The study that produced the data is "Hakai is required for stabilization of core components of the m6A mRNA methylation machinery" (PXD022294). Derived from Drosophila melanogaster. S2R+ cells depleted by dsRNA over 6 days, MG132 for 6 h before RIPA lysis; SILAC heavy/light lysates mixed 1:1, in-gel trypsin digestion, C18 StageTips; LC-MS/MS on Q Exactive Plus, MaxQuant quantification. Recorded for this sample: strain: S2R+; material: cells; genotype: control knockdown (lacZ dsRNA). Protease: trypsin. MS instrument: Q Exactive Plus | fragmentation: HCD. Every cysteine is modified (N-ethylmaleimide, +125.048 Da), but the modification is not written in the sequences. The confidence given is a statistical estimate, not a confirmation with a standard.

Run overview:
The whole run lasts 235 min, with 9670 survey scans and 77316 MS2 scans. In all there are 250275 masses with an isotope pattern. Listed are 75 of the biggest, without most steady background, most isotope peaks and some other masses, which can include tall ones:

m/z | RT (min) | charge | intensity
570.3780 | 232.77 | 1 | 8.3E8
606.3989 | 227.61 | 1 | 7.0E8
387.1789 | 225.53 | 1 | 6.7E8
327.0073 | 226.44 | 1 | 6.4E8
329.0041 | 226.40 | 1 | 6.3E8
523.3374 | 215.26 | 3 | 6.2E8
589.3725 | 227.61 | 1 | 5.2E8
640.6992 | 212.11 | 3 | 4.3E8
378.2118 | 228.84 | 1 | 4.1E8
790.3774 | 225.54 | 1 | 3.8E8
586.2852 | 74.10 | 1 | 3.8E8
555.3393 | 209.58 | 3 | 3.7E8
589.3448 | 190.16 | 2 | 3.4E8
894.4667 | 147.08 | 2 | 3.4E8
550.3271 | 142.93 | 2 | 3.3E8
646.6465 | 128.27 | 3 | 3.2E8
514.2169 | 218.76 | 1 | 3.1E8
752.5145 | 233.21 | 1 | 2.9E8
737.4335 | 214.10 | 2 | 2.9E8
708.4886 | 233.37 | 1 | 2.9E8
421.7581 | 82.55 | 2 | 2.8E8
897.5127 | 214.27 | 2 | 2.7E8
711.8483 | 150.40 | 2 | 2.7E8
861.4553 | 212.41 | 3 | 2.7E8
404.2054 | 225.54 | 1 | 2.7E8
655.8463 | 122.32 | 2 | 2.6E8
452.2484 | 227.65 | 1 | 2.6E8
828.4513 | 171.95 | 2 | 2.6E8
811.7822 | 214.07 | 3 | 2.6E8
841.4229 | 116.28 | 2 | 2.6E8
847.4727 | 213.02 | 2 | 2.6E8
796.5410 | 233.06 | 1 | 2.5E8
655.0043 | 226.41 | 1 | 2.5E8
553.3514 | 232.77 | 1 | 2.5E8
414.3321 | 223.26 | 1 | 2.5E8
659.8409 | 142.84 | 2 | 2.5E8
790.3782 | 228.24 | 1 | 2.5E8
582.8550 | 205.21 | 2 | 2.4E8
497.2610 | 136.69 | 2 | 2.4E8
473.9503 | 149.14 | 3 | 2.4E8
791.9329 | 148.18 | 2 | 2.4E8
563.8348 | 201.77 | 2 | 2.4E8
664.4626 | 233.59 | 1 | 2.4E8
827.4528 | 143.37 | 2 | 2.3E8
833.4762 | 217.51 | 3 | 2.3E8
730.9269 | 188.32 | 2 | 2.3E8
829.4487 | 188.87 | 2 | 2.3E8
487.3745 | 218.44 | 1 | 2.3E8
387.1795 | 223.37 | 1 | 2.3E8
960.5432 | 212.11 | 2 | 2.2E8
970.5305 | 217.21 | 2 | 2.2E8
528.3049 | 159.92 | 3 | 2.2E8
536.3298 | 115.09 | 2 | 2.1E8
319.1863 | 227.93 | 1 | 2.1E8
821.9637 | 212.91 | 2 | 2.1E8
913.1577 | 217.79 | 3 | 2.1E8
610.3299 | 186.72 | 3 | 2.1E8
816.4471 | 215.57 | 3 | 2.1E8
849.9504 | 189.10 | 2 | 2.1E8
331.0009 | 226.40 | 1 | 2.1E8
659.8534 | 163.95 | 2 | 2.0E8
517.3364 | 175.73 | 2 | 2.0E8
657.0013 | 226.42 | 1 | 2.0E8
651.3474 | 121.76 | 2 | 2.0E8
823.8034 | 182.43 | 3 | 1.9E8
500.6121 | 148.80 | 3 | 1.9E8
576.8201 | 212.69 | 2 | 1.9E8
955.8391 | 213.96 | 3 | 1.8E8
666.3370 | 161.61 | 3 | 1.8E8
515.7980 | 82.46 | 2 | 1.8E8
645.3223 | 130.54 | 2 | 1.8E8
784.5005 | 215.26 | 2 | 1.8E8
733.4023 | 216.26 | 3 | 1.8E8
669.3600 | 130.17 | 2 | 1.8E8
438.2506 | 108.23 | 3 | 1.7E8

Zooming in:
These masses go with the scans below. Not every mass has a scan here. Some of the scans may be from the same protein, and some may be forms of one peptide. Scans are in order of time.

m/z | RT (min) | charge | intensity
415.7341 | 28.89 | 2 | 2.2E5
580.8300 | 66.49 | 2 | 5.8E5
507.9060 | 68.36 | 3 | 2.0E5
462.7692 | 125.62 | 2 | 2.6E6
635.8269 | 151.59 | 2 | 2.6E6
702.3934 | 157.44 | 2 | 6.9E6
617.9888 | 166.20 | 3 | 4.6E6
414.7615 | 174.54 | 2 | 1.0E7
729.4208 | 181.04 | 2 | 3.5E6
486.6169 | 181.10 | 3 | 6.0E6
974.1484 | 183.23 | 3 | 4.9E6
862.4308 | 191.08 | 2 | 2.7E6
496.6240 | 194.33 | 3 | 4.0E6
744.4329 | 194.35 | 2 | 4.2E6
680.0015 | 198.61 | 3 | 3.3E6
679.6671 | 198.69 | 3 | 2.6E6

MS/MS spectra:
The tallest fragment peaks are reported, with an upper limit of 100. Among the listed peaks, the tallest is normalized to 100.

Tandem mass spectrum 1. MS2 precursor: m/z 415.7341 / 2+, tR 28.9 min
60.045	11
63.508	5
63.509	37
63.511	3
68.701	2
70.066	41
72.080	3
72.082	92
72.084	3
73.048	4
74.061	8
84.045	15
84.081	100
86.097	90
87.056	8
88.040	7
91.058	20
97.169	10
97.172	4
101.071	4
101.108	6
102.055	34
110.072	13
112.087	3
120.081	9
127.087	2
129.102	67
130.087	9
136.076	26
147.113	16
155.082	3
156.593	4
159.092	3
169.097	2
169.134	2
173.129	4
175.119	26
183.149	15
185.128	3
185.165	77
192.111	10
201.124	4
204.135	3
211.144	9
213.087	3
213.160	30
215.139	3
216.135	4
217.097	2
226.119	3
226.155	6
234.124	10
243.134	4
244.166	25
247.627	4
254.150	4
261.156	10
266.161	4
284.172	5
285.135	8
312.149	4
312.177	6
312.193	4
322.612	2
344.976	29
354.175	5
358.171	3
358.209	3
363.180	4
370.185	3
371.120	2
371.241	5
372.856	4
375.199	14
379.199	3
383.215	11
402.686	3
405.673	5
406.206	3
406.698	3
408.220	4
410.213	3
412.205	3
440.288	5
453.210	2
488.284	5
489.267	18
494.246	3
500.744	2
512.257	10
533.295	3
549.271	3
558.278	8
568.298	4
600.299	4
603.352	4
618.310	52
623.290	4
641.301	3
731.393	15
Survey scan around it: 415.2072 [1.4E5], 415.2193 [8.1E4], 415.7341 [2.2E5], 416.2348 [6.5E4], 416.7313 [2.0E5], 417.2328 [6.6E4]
Best hit: VLEGSTPK [good]
Protein: Vacuolar protein sorting-associated protein 53 homolog (Vps53, Q9VQY8)
Annotated peaks: 60.045 = imm(S) | 70.066 = imm(P) | 72.082 = imm(V) | 74.061 = imm(T) | 84.045 = imm(E-H2O) | 84.081 = imm(K-NH3) | 86.097 = imm(L/I) | 101.108 = imm(K) | 102.055 = imm(E) | 129.102 = y1-H2O | 130.087 = y1-NH3 | 147.113 = y1 | 185.165 = a2 | 213.160 = b2 | 244.166 = y2 | 489.267 = y5 | 600.299 = y6-H2O | 618.310 = y6 | 731.393 = y7
Likely also present: KPLTYEEAHR (3+, m/z 415.22): 175.119 = y1 | 226.155 = b2 | 312.177 = y2 | 383.215 = y3 | 440.288 = b4 | 512.257 = y4 | 603.352 = b5 | 641.301 = y5

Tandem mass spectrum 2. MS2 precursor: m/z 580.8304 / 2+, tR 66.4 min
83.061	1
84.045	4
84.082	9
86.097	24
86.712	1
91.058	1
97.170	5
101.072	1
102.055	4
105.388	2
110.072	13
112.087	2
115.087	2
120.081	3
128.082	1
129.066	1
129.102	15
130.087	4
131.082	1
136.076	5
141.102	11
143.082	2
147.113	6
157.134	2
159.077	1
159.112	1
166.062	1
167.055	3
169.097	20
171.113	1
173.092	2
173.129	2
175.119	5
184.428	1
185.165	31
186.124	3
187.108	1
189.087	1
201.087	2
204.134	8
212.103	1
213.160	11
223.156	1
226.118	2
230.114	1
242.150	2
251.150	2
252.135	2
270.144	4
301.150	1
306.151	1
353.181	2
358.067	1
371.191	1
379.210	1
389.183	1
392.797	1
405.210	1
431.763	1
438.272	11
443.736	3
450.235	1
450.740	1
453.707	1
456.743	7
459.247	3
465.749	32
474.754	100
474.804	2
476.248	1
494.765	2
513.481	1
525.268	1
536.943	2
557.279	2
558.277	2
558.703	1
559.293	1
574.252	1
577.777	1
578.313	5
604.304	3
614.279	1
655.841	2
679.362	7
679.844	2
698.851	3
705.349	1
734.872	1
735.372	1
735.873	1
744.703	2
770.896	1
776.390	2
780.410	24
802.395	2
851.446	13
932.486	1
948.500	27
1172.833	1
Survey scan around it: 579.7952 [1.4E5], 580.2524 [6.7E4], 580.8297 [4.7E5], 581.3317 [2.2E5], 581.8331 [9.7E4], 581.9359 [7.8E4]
Best hit: LVPATTSSSIGK [firm]
Protein: Vacuolar protein sorting-associated protein 53 homolog (Vps53, Q9VQY8)
Annotated peaks: 84.082 = imm(K-NH3) | 86.097 = imm(L/I) | 129.102 = y1-H2O | 130.087 = y1-NH3 | 141.102 = PA-CO internal | 147.113 = y1 | 169.097 = PA internal | 171.113 = IG internal | 173.092 = AT internal | 185.165 = a2 | 186.124 = y2-H2O | 187.108 = y2-NH3 | 189.087 = TS internal | 204.134 = y2 | 213.160 = b2 | 252.135 = PAT-H2O internal | 270.144 = PAT internal | 371.191 = PATT internal | 465.749 = y10-H2O++ | 474.754 = y10++ | 578.313 = y6 | 679.362 = y7 | 780.410 = y8 | 851.446 = y9 | 948.500 = y10

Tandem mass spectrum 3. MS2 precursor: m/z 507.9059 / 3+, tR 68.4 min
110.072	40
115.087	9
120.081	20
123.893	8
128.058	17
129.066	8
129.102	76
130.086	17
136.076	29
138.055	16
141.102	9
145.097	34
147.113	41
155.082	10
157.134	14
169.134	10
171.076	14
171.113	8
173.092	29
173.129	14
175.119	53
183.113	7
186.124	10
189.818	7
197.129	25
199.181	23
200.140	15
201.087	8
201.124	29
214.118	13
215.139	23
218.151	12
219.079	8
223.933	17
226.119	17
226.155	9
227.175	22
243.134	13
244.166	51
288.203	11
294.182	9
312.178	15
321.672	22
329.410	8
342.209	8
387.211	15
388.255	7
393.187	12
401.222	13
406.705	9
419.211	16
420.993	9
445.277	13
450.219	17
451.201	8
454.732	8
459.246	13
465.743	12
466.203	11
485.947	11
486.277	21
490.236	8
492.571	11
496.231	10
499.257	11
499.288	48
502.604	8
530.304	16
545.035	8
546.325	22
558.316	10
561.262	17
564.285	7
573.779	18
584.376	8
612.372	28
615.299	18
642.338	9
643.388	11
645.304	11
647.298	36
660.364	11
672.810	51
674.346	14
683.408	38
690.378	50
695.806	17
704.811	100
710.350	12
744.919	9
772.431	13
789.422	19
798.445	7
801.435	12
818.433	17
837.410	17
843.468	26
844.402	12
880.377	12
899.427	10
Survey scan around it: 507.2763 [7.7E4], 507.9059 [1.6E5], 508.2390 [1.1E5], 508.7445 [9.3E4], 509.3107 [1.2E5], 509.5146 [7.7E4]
Best hit: IDM(ox)SEEKDVFHR [firm]
Protein: Vacuolar protein sorting-associated protein 53 homolog (Vps53, Q9VQY8)
Annotated peaks: 110.072 = imm(H) | 120.081 = imm(F) | 175.119 = y1 | 201.124 = a2 | 312.178 = y2 | 401.222 = y6++ | 459.246 = y3 | 465.743 = y7++ | 558.316 = y4 | 573.779 = y9++ | 615.299 = y10-CH4SO++ | 647.298 = y10++ | 672.810 = y11-CH4SO++ | 695.806 = y11-H2O++ | 704.811 = y11++ | 801.435 = y6

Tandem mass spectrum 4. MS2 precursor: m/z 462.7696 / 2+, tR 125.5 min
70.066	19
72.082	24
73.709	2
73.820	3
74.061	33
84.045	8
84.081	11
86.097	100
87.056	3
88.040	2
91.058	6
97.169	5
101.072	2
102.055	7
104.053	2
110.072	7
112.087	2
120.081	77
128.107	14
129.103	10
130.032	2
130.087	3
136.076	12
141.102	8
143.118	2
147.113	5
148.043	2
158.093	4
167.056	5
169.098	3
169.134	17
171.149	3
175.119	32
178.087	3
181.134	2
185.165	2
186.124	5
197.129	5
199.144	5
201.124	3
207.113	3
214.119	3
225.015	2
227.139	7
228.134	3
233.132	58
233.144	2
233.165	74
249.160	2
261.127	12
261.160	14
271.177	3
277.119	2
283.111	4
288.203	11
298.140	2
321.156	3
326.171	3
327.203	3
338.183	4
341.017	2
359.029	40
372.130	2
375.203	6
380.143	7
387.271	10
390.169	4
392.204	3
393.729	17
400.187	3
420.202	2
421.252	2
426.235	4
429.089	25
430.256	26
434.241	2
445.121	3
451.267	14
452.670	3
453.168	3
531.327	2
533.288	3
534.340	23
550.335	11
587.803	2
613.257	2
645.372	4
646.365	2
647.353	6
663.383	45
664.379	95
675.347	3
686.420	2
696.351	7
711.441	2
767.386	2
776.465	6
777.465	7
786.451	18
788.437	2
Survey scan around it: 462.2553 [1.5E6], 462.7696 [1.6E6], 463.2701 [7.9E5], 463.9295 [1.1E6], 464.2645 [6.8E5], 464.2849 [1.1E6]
Best hit: FINVLYR [firm]
Protein: Vacuolar protein sorting-associated protein 53 homolog (Vps53, Q9VQY8)
Annotated peaks: 72.082 = imm(V) | 86.097 = imm(L/I) | 87.056 = imm(N) | 112.087 = imm(R-NH3) | 120.081 = imm(F) | 136.076 = imm(Y) | 158.093 = y1-NH3 | 175.119 = y1 | 186.124 = NV-CO internal | 214.119 = NV internal | 228.134 = IN internal | 233.165 = a2 | 261.160 = b2 | 321.156 = y2-NH3 | 327.203 = INV internal | 338.183 = y2 | 375.203 = b3 | 434.241 = y3-NH3 | 451.267 = y3 | 550.335 = y4 | 647.353 = y5-NH3 | 664.379 = y5 | 777.465 = y6
Likely also present: M(ox)IEFVIR (2+, m/z 462.25): 261.127 = b2 | 288.203 = y2 | 387.271 = y3 | 390.169 = b3 | 534.340 = y4 | 663.383 = y5 | 776.465 = y6

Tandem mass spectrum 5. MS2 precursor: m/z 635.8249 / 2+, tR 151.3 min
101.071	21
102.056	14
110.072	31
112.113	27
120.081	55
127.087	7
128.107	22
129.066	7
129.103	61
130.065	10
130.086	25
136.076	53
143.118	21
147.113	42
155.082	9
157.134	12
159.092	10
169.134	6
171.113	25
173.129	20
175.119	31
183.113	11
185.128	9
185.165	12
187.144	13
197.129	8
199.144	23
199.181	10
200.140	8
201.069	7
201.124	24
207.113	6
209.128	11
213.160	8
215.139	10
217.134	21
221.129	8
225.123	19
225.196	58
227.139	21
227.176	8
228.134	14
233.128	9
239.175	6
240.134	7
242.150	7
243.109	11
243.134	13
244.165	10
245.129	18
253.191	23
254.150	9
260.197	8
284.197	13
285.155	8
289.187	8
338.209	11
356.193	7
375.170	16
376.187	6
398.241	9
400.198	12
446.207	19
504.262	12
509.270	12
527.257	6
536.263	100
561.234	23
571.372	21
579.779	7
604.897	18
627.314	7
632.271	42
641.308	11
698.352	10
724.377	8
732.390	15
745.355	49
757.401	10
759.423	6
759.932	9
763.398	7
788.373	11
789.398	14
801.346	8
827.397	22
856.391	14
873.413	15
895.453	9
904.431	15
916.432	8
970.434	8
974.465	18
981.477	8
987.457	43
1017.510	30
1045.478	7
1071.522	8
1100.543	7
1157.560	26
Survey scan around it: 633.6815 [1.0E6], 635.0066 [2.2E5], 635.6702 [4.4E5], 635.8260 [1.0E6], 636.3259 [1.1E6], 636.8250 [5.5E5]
Best hit: LGLNQLADACK [firm]
Protein: Vacuolar protein sorting-associated protein 53 homolog (Vps53, Q9VQY8)
Annotated peaks: 101.071 = imm(Q) | 129.103 = y1-H2O | 130.086 = y1-NH3 | 143.118 = a2 | 147.113 = y1 | 171.113 = b2 | 284.197 = b3 | 285.155 = GLN internal | 356.193 = LNQ internal | 375.170 = y2 | 398.241 = b4 | 446.207 = y3 | 509.270 = b5-NH3 | 561.234 = y4 | 627.314 = p-NH3++ | 632.271 = y5 | 745.355 = y6 | 856.391 = y7-NH3 | 873.413 = y7 | 970.434 = y8-NH3 | 987.457 = y8 | 1100.543 = y9 | 1157.560 = y10

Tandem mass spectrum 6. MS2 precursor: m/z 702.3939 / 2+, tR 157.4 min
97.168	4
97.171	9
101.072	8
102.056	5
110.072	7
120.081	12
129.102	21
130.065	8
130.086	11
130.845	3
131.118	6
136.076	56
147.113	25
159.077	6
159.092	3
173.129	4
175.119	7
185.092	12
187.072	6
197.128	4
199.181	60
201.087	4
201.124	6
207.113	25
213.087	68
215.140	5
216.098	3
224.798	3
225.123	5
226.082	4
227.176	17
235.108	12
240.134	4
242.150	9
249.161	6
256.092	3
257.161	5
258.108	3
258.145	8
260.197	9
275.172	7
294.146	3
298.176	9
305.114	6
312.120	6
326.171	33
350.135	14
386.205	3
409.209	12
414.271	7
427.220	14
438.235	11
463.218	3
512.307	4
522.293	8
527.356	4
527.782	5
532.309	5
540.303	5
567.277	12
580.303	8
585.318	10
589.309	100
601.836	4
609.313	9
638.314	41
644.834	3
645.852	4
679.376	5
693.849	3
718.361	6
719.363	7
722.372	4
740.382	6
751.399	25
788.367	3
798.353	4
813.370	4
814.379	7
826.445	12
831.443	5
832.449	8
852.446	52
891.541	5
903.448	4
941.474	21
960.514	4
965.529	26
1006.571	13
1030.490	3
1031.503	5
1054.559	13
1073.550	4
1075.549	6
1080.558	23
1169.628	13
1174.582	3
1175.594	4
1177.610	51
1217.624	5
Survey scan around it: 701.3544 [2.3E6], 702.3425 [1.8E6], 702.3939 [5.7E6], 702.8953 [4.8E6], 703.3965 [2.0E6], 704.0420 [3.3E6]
Best hit: LLPDITIAEYQK [firm]
Protein: Vacuolar protein sorting-associated protein 53 homolog (Vps53, Q9VQY8)
Annotated peaks: 101.072 = imm(Q) | 102.056 = imm(E) | 129.102 = y1-H2O | 130.086 = y1-NH3 | 136.076 = imm(Y) | 147.113 = y1 | 185.092 = PD-CO internal | 197.128 = IT-H2O internal | 199.181 = a2 | 201.087 = AE internal | 213.087 = PD internal | 215.140 = IT internal | 227.176 = b2 | 257.161 = y2-H2O | 258.145 = y2-NH3 | 275.172 = y2 | 326.171 = LPD internal | 427.220 = PDIT internal | 438.235 = y3 | 540.303 = PDITI internal | 567.277 = y4 | 580.303 = y10-H2O++ | 589.309 = y10++ | 638.314 = y5 | 645.852 = y11++ | 751.399 = y6 | 852.446 = y7 | 965.529 = y8 | 1080.558 = y9 | 1177.610 = y10
Likely also present: SFYDNLHLGPLK (2+, m/z 702.37): 235.108 = b2 | 260.197 = y2 | 414.271 = y4 | 527.356 = y5 | 891.541 = y8 | 1006.571 = y9 | 1169.628 = y10

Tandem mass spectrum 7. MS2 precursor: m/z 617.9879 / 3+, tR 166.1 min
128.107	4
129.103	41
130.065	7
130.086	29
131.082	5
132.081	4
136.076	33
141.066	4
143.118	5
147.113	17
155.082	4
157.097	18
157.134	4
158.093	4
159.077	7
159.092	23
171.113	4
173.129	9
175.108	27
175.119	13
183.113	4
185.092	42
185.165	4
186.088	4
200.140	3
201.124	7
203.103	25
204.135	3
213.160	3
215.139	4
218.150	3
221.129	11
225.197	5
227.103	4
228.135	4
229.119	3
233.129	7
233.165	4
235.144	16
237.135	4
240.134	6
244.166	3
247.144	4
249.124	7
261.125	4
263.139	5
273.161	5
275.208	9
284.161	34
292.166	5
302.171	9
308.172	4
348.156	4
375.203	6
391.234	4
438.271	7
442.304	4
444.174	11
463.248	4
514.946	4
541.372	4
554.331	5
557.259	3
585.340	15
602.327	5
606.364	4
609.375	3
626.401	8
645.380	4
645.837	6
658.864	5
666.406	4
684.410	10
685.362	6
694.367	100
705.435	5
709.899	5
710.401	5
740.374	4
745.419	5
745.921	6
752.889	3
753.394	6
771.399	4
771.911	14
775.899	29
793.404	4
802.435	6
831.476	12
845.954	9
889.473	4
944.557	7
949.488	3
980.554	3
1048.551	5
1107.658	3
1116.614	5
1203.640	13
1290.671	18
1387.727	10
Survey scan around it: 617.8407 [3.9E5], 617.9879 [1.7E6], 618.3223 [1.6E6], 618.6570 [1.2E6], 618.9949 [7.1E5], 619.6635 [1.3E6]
Best hit: TTVYPSSGDLFVFYKK [firm]
Protein: Vacuolar protein sorting-associated protein 53 homolog (Vps53, Q9VQY8)
Annotated peaks: 129.103 = y1-H2O | 130.086 = y1-NH3 | 136.076 = imm(Y) | 147.113 = y1 | 173.129 = TV-CO internal | 175.108 = a2 | 183.113 = TV-H2O internal | 185.092 = b2-H2O | 201.124 = TV internal | 203.103 = b2 | 229.119 = DL internal | 233.129 = YP-CO internal | 235.144 = VY-CO internal | 247.144 = FV internal | 261.125 = YP internal | 263.139 = VY internal | 275.208 = y2 | 284.161 = b3-H2O | 292.166 = YK internal | 302.171 = b3 | 348.156 = YPS internal | 438.271 = y3 | 444.174 = PSSGD internal | 557.259 = PSSGDL internal | 585.340 = y4 | 602.327 = y10++ | 645.837 = y11++ | 684.410 = y5 | 685.362 = y12-H2O++ | 694.367 = y12++ | 775.899 = y13++ | 831.476 = y6 | 944.557 = y7 | 1116.614 = y9 | 1203.640 = y10 | 1290.671 = y11 | 1387.727 = y12

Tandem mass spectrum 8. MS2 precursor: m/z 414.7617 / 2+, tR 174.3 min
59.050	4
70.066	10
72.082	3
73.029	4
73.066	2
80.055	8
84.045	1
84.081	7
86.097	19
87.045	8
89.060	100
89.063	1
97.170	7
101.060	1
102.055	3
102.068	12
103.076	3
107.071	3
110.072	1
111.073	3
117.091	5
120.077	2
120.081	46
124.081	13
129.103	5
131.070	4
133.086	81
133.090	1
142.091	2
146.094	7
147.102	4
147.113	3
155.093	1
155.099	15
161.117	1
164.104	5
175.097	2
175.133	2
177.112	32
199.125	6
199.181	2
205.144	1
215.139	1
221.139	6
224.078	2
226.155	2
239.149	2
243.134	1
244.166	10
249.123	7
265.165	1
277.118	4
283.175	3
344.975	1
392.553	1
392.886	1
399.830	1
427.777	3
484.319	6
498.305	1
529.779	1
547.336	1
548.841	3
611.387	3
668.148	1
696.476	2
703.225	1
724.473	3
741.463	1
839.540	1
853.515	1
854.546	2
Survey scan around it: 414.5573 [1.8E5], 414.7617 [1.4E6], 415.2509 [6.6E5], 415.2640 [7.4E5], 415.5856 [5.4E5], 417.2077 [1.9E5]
Best hit: no reliable match

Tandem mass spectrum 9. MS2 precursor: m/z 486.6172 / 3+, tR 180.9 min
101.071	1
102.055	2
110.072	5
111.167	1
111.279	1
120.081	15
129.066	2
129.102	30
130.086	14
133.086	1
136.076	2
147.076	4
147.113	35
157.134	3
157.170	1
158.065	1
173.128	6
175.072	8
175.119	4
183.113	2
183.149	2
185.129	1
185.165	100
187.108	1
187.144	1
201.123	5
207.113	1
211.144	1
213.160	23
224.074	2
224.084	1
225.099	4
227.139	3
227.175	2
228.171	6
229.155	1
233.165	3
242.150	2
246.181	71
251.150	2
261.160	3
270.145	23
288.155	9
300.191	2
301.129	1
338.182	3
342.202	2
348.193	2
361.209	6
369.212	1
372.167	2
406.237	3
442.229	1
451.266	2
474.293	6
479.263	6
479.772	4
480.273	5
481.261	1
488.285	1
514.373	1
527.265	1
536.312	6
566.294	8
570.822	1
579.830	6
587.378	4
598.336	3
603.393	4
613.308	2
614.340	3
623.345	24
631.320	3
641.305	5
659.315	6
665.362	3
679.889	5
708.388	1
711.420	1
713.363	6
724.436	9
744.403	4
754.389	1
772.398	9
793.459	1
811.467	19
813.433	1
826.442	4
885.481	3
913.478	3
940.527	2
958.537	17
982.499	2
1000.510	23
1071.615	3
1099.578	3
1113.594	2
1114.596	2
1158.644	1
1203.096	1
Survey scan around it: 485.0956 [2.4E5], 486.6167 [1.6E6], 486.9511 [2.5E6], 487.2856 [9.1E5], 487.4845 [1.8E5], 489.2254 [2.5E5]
Best hit: VISSLFSHIIDVK [firm]
Protein: Vacuolar protein sorting-associated protein 53 homolog (Vps53, Q9VQY8)
Annotated peaks: 110.072 = imm(H) | 120.081 = imm(F) | 129.102 = y1-H2O | 130.086 = y1-NH3 | 147.076 = SS-CO internal | 147.113 = y1 | 173.128 = IS-CO internal | 175.072 = SS internal | 183.113 = IS-H2O internal | 185.165 = a2 | 201.123 = IS internal | 213.160 = b2 | 225.099 = SH internal | 227.175 = II internal | 228.171 = y2-H2O | 229.155 = y2-NH3 | 233.165 = LF-CO internal | 246.181 = y2 | 251.150 = HI internal | 261.160 = LF internal | 270.145 = ISS-H2O internal | 288.155 = ISS internal | 300.191 = b3 | 338.182 = SHI internal | 342.202 = IID internal | 348.193 = SLF internal | 361.209 = y3 | 369.212 = b4-H2O | 372.167 = FSH internal | 406.237 = y7++ | 451.266 = SHII internal | 474.293 = y4 | 479.263 = HIID internal | 479.772 = y8++ | 536.312 = y9++ | 570.822 = y10-H2O++ | 579.830 = y10++ | 587.378 = y5 | 614.340 = y11-H2O++ | 623.345 = y11++ | 679.889 = y12++ | 724.436 = y6 | 793.459 = y7-H2O | 811.467 = y7 | 940.527 = y8-H2O | 958.537 = y8 | 1071.615 = y9 | 1158.644 = y10

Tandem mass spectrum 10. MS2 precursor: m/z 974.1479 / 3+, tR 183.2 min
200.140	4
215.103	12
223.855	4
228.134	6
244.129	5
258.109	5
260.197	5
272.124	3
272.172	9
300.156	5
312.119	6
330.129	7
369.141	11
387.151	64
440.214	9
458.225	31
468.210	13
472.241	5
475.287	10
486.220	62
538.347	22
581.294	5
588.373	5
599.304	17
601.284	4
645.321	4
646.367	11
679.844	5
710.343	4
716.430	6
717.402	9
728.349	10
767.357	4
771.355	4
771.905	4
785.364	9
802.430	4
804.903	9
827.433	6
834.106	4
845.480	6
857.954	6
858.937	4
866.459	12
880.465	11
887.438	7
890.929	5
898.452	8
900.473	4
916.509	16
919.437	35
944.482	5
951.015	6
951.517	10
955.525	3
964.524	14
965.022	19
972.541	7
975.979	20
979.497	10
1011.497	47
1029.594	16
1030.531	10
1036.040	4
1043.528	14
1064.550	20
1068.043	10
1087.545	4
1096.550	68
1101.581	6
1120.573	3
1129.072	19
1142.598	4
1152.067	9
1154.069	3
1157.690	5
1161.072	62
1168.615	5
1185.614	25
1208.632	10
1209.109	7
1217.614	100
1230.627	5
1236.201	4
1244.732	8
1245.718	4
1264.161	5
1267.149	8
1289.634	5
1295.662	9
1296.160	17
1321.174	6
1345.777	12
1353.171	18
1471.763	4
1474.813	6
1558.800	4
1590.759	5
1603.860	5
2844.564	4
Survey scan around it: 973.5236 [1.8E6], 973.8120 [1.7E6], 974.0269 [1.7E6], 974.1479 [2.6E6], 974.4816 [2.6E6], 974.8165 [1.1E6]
Best hit: no confident match

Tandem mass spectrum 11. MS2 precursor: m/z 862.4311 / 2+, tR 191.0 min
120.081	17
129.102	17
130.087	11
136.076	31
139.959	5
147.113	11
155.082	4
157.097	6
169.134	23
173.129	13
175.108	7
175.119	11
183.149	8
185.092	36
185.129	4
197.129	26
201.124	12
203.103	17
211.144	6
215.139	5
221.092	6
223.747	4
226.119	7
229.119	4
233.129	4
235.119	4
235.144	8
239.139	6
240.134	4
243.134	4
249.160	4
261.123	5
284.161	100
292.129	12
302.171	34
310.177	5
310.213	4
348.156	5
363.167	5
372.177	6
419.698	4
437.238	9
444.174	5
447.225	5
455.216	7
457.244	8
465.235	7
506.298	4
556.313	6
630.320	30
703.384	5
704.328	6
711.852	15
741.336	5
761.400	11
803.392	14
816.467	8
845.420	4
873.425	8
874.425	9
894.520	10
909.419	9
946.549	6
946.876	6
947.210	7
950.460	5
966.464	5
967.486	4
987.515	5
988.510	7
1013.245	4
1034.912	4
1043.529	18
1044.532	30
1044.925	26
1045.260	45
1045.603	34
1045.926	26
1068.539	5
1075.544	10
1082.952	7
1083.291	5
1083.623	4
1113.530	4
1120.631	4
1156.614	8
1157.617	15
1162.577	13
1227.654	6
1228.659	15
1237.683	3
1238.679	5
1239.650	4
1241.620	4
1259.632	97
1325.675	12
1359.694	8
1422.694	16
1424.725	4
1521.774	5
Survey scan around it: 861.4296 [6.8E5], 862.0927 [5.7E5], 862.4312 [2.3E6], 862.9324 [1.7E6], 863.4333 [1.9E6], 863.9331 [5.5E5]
Relative to scan 7, the neutral mass is about 128.09 Da lighter. Shared peaks include that scan's b2, b3 and y1. Shifted by that mass: scan 7's y3 to 310.177 (y2 here), y4 to 457.244 (y3 here), y5 to 556.313 (y4 here), y6 to 703.384 (y5 here), y7 to 816.467 (y6 here).
Best hit: TTVYPSSGDLFVFYK [firm]
Protein: Vacuolar protein sorting-associated protein 53 homolog (Vps53, Q9VQY8)
Annotated peaks: 120.081 = imm(F) | 129.102 = y1-H2O | 130.087 = y1-NH3 | 136.076 = imm(Y) | 147.113 = y1 | 173.129 = TV-CO internal | 175.108 = a2 | 185.092 = b2-H2O | 201.124 = TV internal | 203.103 = b2 | 229.119 = DL internal | 233.129 = YP-CO internal | 261.123 = YP internal | 284.161 = b3-H2O | 302.171 = b3 | 310.177 = y2 | 348.156 = YPS internal | 437.238 = a4 | 444.174 = PSSGD internal | 447.225 = b4-H2O | 457.244 = y3 | 465.235 = b4 | 556.313 = y4 | 630.320 = y11++ | 703.384 = y5 | 711.852 = y12++ | 803.392 = y14-NH3++ | 816.467 = y6 | 988.510 = y8 | 1075.544 = y9 | 1162.577 = y10 | 1241.620 = y11-H2O | 1259.632 = y11 | 1422.694 = y12 | 1521.774 = y13

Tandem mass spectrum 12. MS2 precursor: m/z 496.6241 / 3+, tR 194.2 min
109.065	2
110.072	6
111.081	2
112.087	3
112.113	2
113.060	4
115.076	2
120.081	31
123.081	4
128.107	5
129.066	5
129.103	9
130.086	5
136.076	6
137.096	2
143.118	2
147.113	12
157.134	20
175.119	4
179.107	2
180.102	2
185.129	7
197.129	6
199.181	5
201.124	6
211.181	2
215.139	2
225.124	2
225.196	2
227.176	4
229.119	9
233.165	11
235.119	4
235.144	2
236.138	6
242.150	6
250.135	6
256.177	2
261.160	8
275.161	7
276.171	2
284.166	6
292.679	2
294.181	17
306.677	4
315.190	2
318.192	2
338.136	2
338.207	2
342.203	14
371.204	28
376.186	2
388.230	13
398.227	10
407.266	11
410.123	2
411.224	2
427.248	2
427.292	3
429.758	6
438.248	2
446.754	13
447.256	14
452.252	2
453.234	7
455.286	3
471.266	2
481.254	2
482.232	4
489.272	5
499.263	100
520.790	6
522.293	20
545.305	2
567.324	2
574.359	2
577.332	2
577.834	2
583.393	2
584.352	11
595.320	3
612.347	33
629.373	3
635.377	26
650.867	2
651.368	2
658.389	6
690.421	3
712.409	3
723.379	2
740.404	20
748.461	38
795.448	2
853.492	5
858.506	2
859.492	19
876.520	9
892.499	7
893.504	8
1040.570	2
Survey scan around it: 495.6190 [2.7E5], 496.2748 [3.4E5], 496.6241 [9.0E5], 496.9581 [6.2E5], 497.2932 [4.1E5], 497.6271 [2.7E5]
Best hit: RVDQLQLIDLFK [firm]
Protein: Vacuolar protein sorting-associated protein 53 homolog (Vps53, Q9VQY8)
Annotated peaks: 112.087 = imm(R-NH3) | 120.081 = b2-NH3++ | 129.103 = y1-H2O | 130.086 = y1-NH3 | 147.113 = y1 | 199.181 = LI-CO internal | 201.124 = ID-CO internal | 227.176 = LI internal | 229.119 = ID internal | 233.165 = LF-CO internal | 242.150 = QL internal | 250.135 = b4++ | 256.177 = b2 | 261.160 = LF internal | 276.171 = y2-H2O | 294.181 = y2 | 306.677 = b5++ | 318.192 = y5++ | 342.203 = LID internal | 371.204 = b3 | 376.186 = DLF internal | 407.266 = y3 | 427.248 = b7++ | 429.758 = y7-H2O++ | 455.286 = LIDL internal | 471.266 = a4 | 481.254 = b4-H2O | 482.232 = b4-NH3 | 489.272 = IDLF internal | 499.263 = b4 | 522.293 = y4 | 584.352 = a5 | 595.320 = b5-NH3 | 612.347 = b5 | 635.377 = y5 | 712.409 = a6 | 723.379 = b6-NH3 | 740.404 = b6 | 748.461 = y6 | 853.492 = b7 | 858.506 = y7-H2O | 859.492 = y7-NH3 | 876.520 = y7

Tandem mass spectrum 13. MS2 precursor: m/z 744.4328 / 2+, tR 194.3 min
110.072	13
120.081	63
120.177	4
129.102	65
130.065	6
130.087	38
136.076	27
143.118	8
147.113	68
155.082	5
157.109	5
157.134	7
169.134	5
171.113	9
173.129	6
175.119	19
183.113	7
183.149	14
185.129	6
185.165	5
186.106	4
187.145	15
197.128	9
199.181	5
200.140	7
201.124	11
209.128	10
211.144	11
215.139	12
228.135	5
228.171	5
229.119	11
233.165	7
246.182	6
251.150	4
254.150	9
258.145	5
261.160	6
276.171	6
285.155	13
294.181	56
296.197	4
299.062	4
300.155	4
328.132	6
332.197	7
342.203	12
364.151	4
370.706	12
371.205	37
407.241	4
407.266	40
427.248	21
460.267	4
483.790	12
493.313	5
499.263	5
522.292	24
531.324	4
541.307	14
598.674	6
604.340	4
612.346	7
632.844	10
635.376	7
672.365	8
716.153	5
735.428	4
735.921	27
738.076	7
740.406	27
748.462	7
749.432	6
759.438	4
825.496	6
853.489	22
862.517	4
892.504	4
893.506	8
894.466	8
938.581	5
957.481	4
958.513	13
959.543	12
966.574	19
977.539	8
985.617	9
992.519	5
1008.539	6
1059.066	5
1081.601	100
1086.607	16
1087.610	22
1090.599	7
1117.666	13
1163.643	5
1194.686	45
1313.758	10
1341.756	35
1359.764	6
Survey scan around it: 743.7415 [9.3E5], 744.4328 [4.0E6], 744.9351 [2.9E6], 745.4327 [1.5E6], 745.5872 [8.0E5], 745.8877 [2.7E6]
Same neutral mass as scan 12, in a different charge state and at about the same time. Shared peaks include scan 12's b7, b7++, y1, y2, y3, y4, y5 and y6.
Best hit: RVDQLQLIDLFK [firm]
Protein: Vacuolar protein sorting-associated protein 53 homolog (Vps53, Q9VQY8)
Annotated peaks: 120.081 = imm(F) | 129.102 = y1-H2O | 130.087 = y1-NH3 | 147.113 = y1 | 201.124 = ID-CO internal | 229.119 = ID internal | 233.165 = LF-CO internal | 261.160 = LF internal | 276.171 = y2-H2O | 294.181 = y2 | 342.203 = LID internal | 370.706 = b6++ | 371.205 = b3 | 407.266 = y3 | 427.248 = b7++ | 483.790 = b8++ | 499.263 = b4 | 522.292 = y4 | 541.307 = b9++ | 612.346 = b5 | 635.376 = y5 | 735.428 = p-H2O++ | 735.921 = p-NH3++ | 740.406 = b6 | 748.462 = y6 | 825.496 = a7 | 853.489 = b7 | 938.581 = a8 | 966.574 = b8 | 1081.601 = b9 | 1117.666 = y9 | 1194.686 = b10 | 1313.758 = y11-H2O | 1341.756 = b11

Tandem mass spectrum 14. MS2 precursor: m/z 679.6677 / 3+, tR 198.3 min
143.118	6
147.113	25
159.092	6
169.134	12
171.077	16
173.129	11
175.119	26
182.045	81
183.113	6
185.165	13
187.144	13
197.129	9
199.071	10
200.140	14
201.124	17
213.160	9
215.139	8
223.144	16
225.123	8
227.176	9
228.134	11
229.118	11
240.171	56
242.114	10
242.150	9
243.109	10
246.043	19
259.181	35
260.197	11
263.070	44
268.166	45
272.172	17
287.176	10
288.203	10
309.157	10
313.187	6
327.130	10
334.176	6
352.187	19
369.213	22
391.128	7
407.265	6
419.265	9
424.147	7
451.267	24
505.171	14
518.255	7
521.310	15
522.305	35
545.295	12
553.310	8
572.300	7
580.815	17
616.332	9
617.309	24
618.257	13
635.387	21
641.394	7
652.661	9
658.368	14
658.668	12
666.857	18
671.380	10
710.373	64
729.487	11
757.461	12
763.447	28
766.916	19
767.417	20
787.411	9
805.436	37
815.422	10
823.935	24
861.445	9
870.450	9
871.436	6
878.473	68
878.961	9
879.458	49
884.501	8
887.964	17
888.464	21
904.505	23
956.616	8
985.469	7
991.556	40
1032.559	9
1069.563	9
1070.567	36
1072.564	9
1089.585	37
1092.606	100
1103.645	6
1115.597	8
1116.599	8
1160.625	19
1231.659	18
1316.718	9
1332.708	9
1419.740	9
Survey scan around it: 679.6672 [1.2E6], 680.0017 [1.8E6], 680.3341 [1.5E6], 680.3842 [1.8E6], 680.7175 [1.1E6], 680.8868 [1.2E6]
Best hit: DM(ox)QNLSTAAGQVFHNFLK [firm]
Protein: Vacuolar protein sorting-associated protein 53 homolog (Vps53, Q9VQY8)
Annotated peaks: 147.113 = y1 | 199.071 = b2-CH4SO | 260.197 = y2 | 263.070 = b2 | 327.130 = b3-CH4SO | 391.128 = b3 | 407.265 = y3 | 505.171 = b4 | 521.310 = y4 | 545.295 = y9++ | 572.300 = y10-NH3++ | 580.815 = y10++ | 616.332 = y11++ | 618.257 = b5 | 658.368 = y5 | 666.857 = y12++ | 710.373 = y13++ | 766.916 = y14++ | 767.417 = y14++ M+1 | 805.436 = y6 | 815.422 = y15-NH3++ | 823.935 = y15++ | 878.961 = y16-H2O++ | 879.458 = y16-NH3++ | 887.964 = y16++ | 888.464 = y16++ M+1 | 904.505 = y7 | 1032.559 = y8 | 1072.564 = y9-NH3 | 1089.585 = y9 | 1160.625 = y10 | 1231.659 = y11 | 1332.708 = y12 | 1419.740 = y13

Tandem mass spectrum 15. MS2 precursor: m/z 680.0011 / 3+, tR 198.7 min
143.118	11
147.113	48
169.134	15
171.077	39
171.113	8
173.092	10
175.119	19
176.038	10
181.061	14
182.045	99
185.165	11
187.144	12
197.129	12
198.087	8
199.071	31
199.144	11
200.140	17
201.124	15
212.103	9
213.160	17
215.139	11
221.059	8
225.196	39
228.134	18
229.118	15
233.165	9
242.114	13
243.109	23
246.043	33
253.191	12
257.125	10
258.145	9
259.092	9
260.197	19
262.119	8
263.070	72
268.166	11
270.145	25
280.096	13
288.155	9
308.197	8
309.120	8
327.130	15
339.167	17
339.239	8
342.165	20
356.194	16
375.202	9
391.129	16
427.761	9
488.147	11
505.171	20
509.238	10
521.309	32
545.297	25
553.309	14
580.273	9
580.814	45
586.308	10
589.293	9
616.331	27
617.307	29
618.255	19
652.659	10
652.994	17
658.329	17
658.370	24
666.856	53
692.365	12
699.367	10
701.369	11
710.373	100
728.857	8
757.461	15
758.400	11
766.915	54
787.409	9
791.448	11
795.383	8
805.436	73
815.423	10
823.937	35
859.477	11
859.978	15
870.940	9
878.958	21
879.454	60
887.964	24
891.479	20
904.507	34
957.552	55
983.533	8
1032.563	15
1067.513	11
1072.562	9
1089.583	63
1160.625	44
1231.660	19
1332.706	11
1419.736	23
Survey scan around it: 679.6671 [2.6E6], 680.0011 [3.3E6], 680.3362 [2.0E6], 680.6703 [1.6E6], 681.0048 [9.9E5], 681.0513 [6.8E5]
Best hit: DM(ox)QNLSTAAGQVFHNFLK selected as M+1 [firm]
Protein: Vacuolar protein sorting-associated protein 53 homolog (Vps53, Q9VQY8)
Annotated peaks: 147.113 = y1 | 173.092 = TA internal | 199.071 = b2-CH4SO | 200.140 = NL-CO internal | 201.124 = LS internal | 228.134 = NL internal | 243.109 = QN internal | 257.125 = AGQ internal | 260.197 = y2 | 262.119 = NF internal | 263.070 = b2 | 327.130 = b3-CH4SO | 356.194 = QNL internal | 375.202 = QVF internal | 391.129 = b3 | 488.147 = b4-NH3 | 505.171 = b4 | 521.309 = y4 | 545.297 = y9++ | 580.814 = y10++ | 616.331 = y11++ | 618.255 = b5 | 658.370 = y5 | 666.856 = y12++ | 701.369 = y13-H2O++ | 710.373 = y13++ | 758.400 = y14-NH3++ | 766.915 = y14++ | 805.436 = y6 | 815.423 = y15-NH3++ | 823.937 = y15++ | 878.958 = y16-H2O++ | 879.454 = y16-NH3++ | 887.964 = y16++ | 904.507 = y7 | 1032.563 = y8 | 1072.562 = y9-NH3 | 1089.583 = y9 | 1160.625 = y10 | 1231.660 = y11 | 1332.706 = y12 | 1419.736 = y13

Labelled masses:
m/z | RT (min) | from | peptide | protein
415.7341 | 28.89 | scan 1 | VLEGSTPK | Vps53
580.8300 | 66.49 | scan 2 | LVPATTSSSIGK | Vps53
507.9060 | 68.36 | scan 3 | IDM(ox)SEEKDVFHR | Vps53
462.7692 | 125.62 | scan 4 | FINVLYR | Vps53
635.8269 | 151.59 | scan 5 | LGLNQLADACK | Vps53
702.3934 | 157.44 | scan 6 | LLPDITIAEYQK | Vps53
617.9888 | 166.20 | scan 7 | TTVYPSSGDLFVFYKK | Vps53
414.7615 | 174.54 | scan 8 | unknown | -
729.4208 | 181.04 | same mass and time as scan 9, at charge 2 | VISSLFSHIIDVK | Vps53
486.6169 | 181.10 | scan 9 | VISSLFSHIIDVK | Vps53
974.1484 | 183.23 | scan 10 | unknown | -
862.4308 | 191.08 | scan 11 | TTVYPSSGDLFVFYK | Vps53
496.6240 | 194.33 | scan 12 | RVDQLQLIDLFK | Vps53
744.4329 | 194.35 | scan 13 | RVDQLQLIDLFK | Vps53
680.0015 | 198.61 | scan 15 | DM(ox)QNLSTAAGQVFHNFLK selected as M+1 | Vps53
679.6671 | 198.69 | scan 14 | DM(ox)QNLSTAAGQVFHNFLK | Vps53

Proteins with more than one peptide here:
- Scans 1, 2, 3, 4, 5, 6, 7, 9, 11, 12, 13, 14 and 15: 11 peptides of Vacuolar protein sorting-associated protein 53 homolog (Vps53, Q9VQY8). These scans cover residues 106-118, 238-248, 443-458, 490-509, 517-534, 582-593, 675-681, 763-774 and 783-794 of its 887 residues.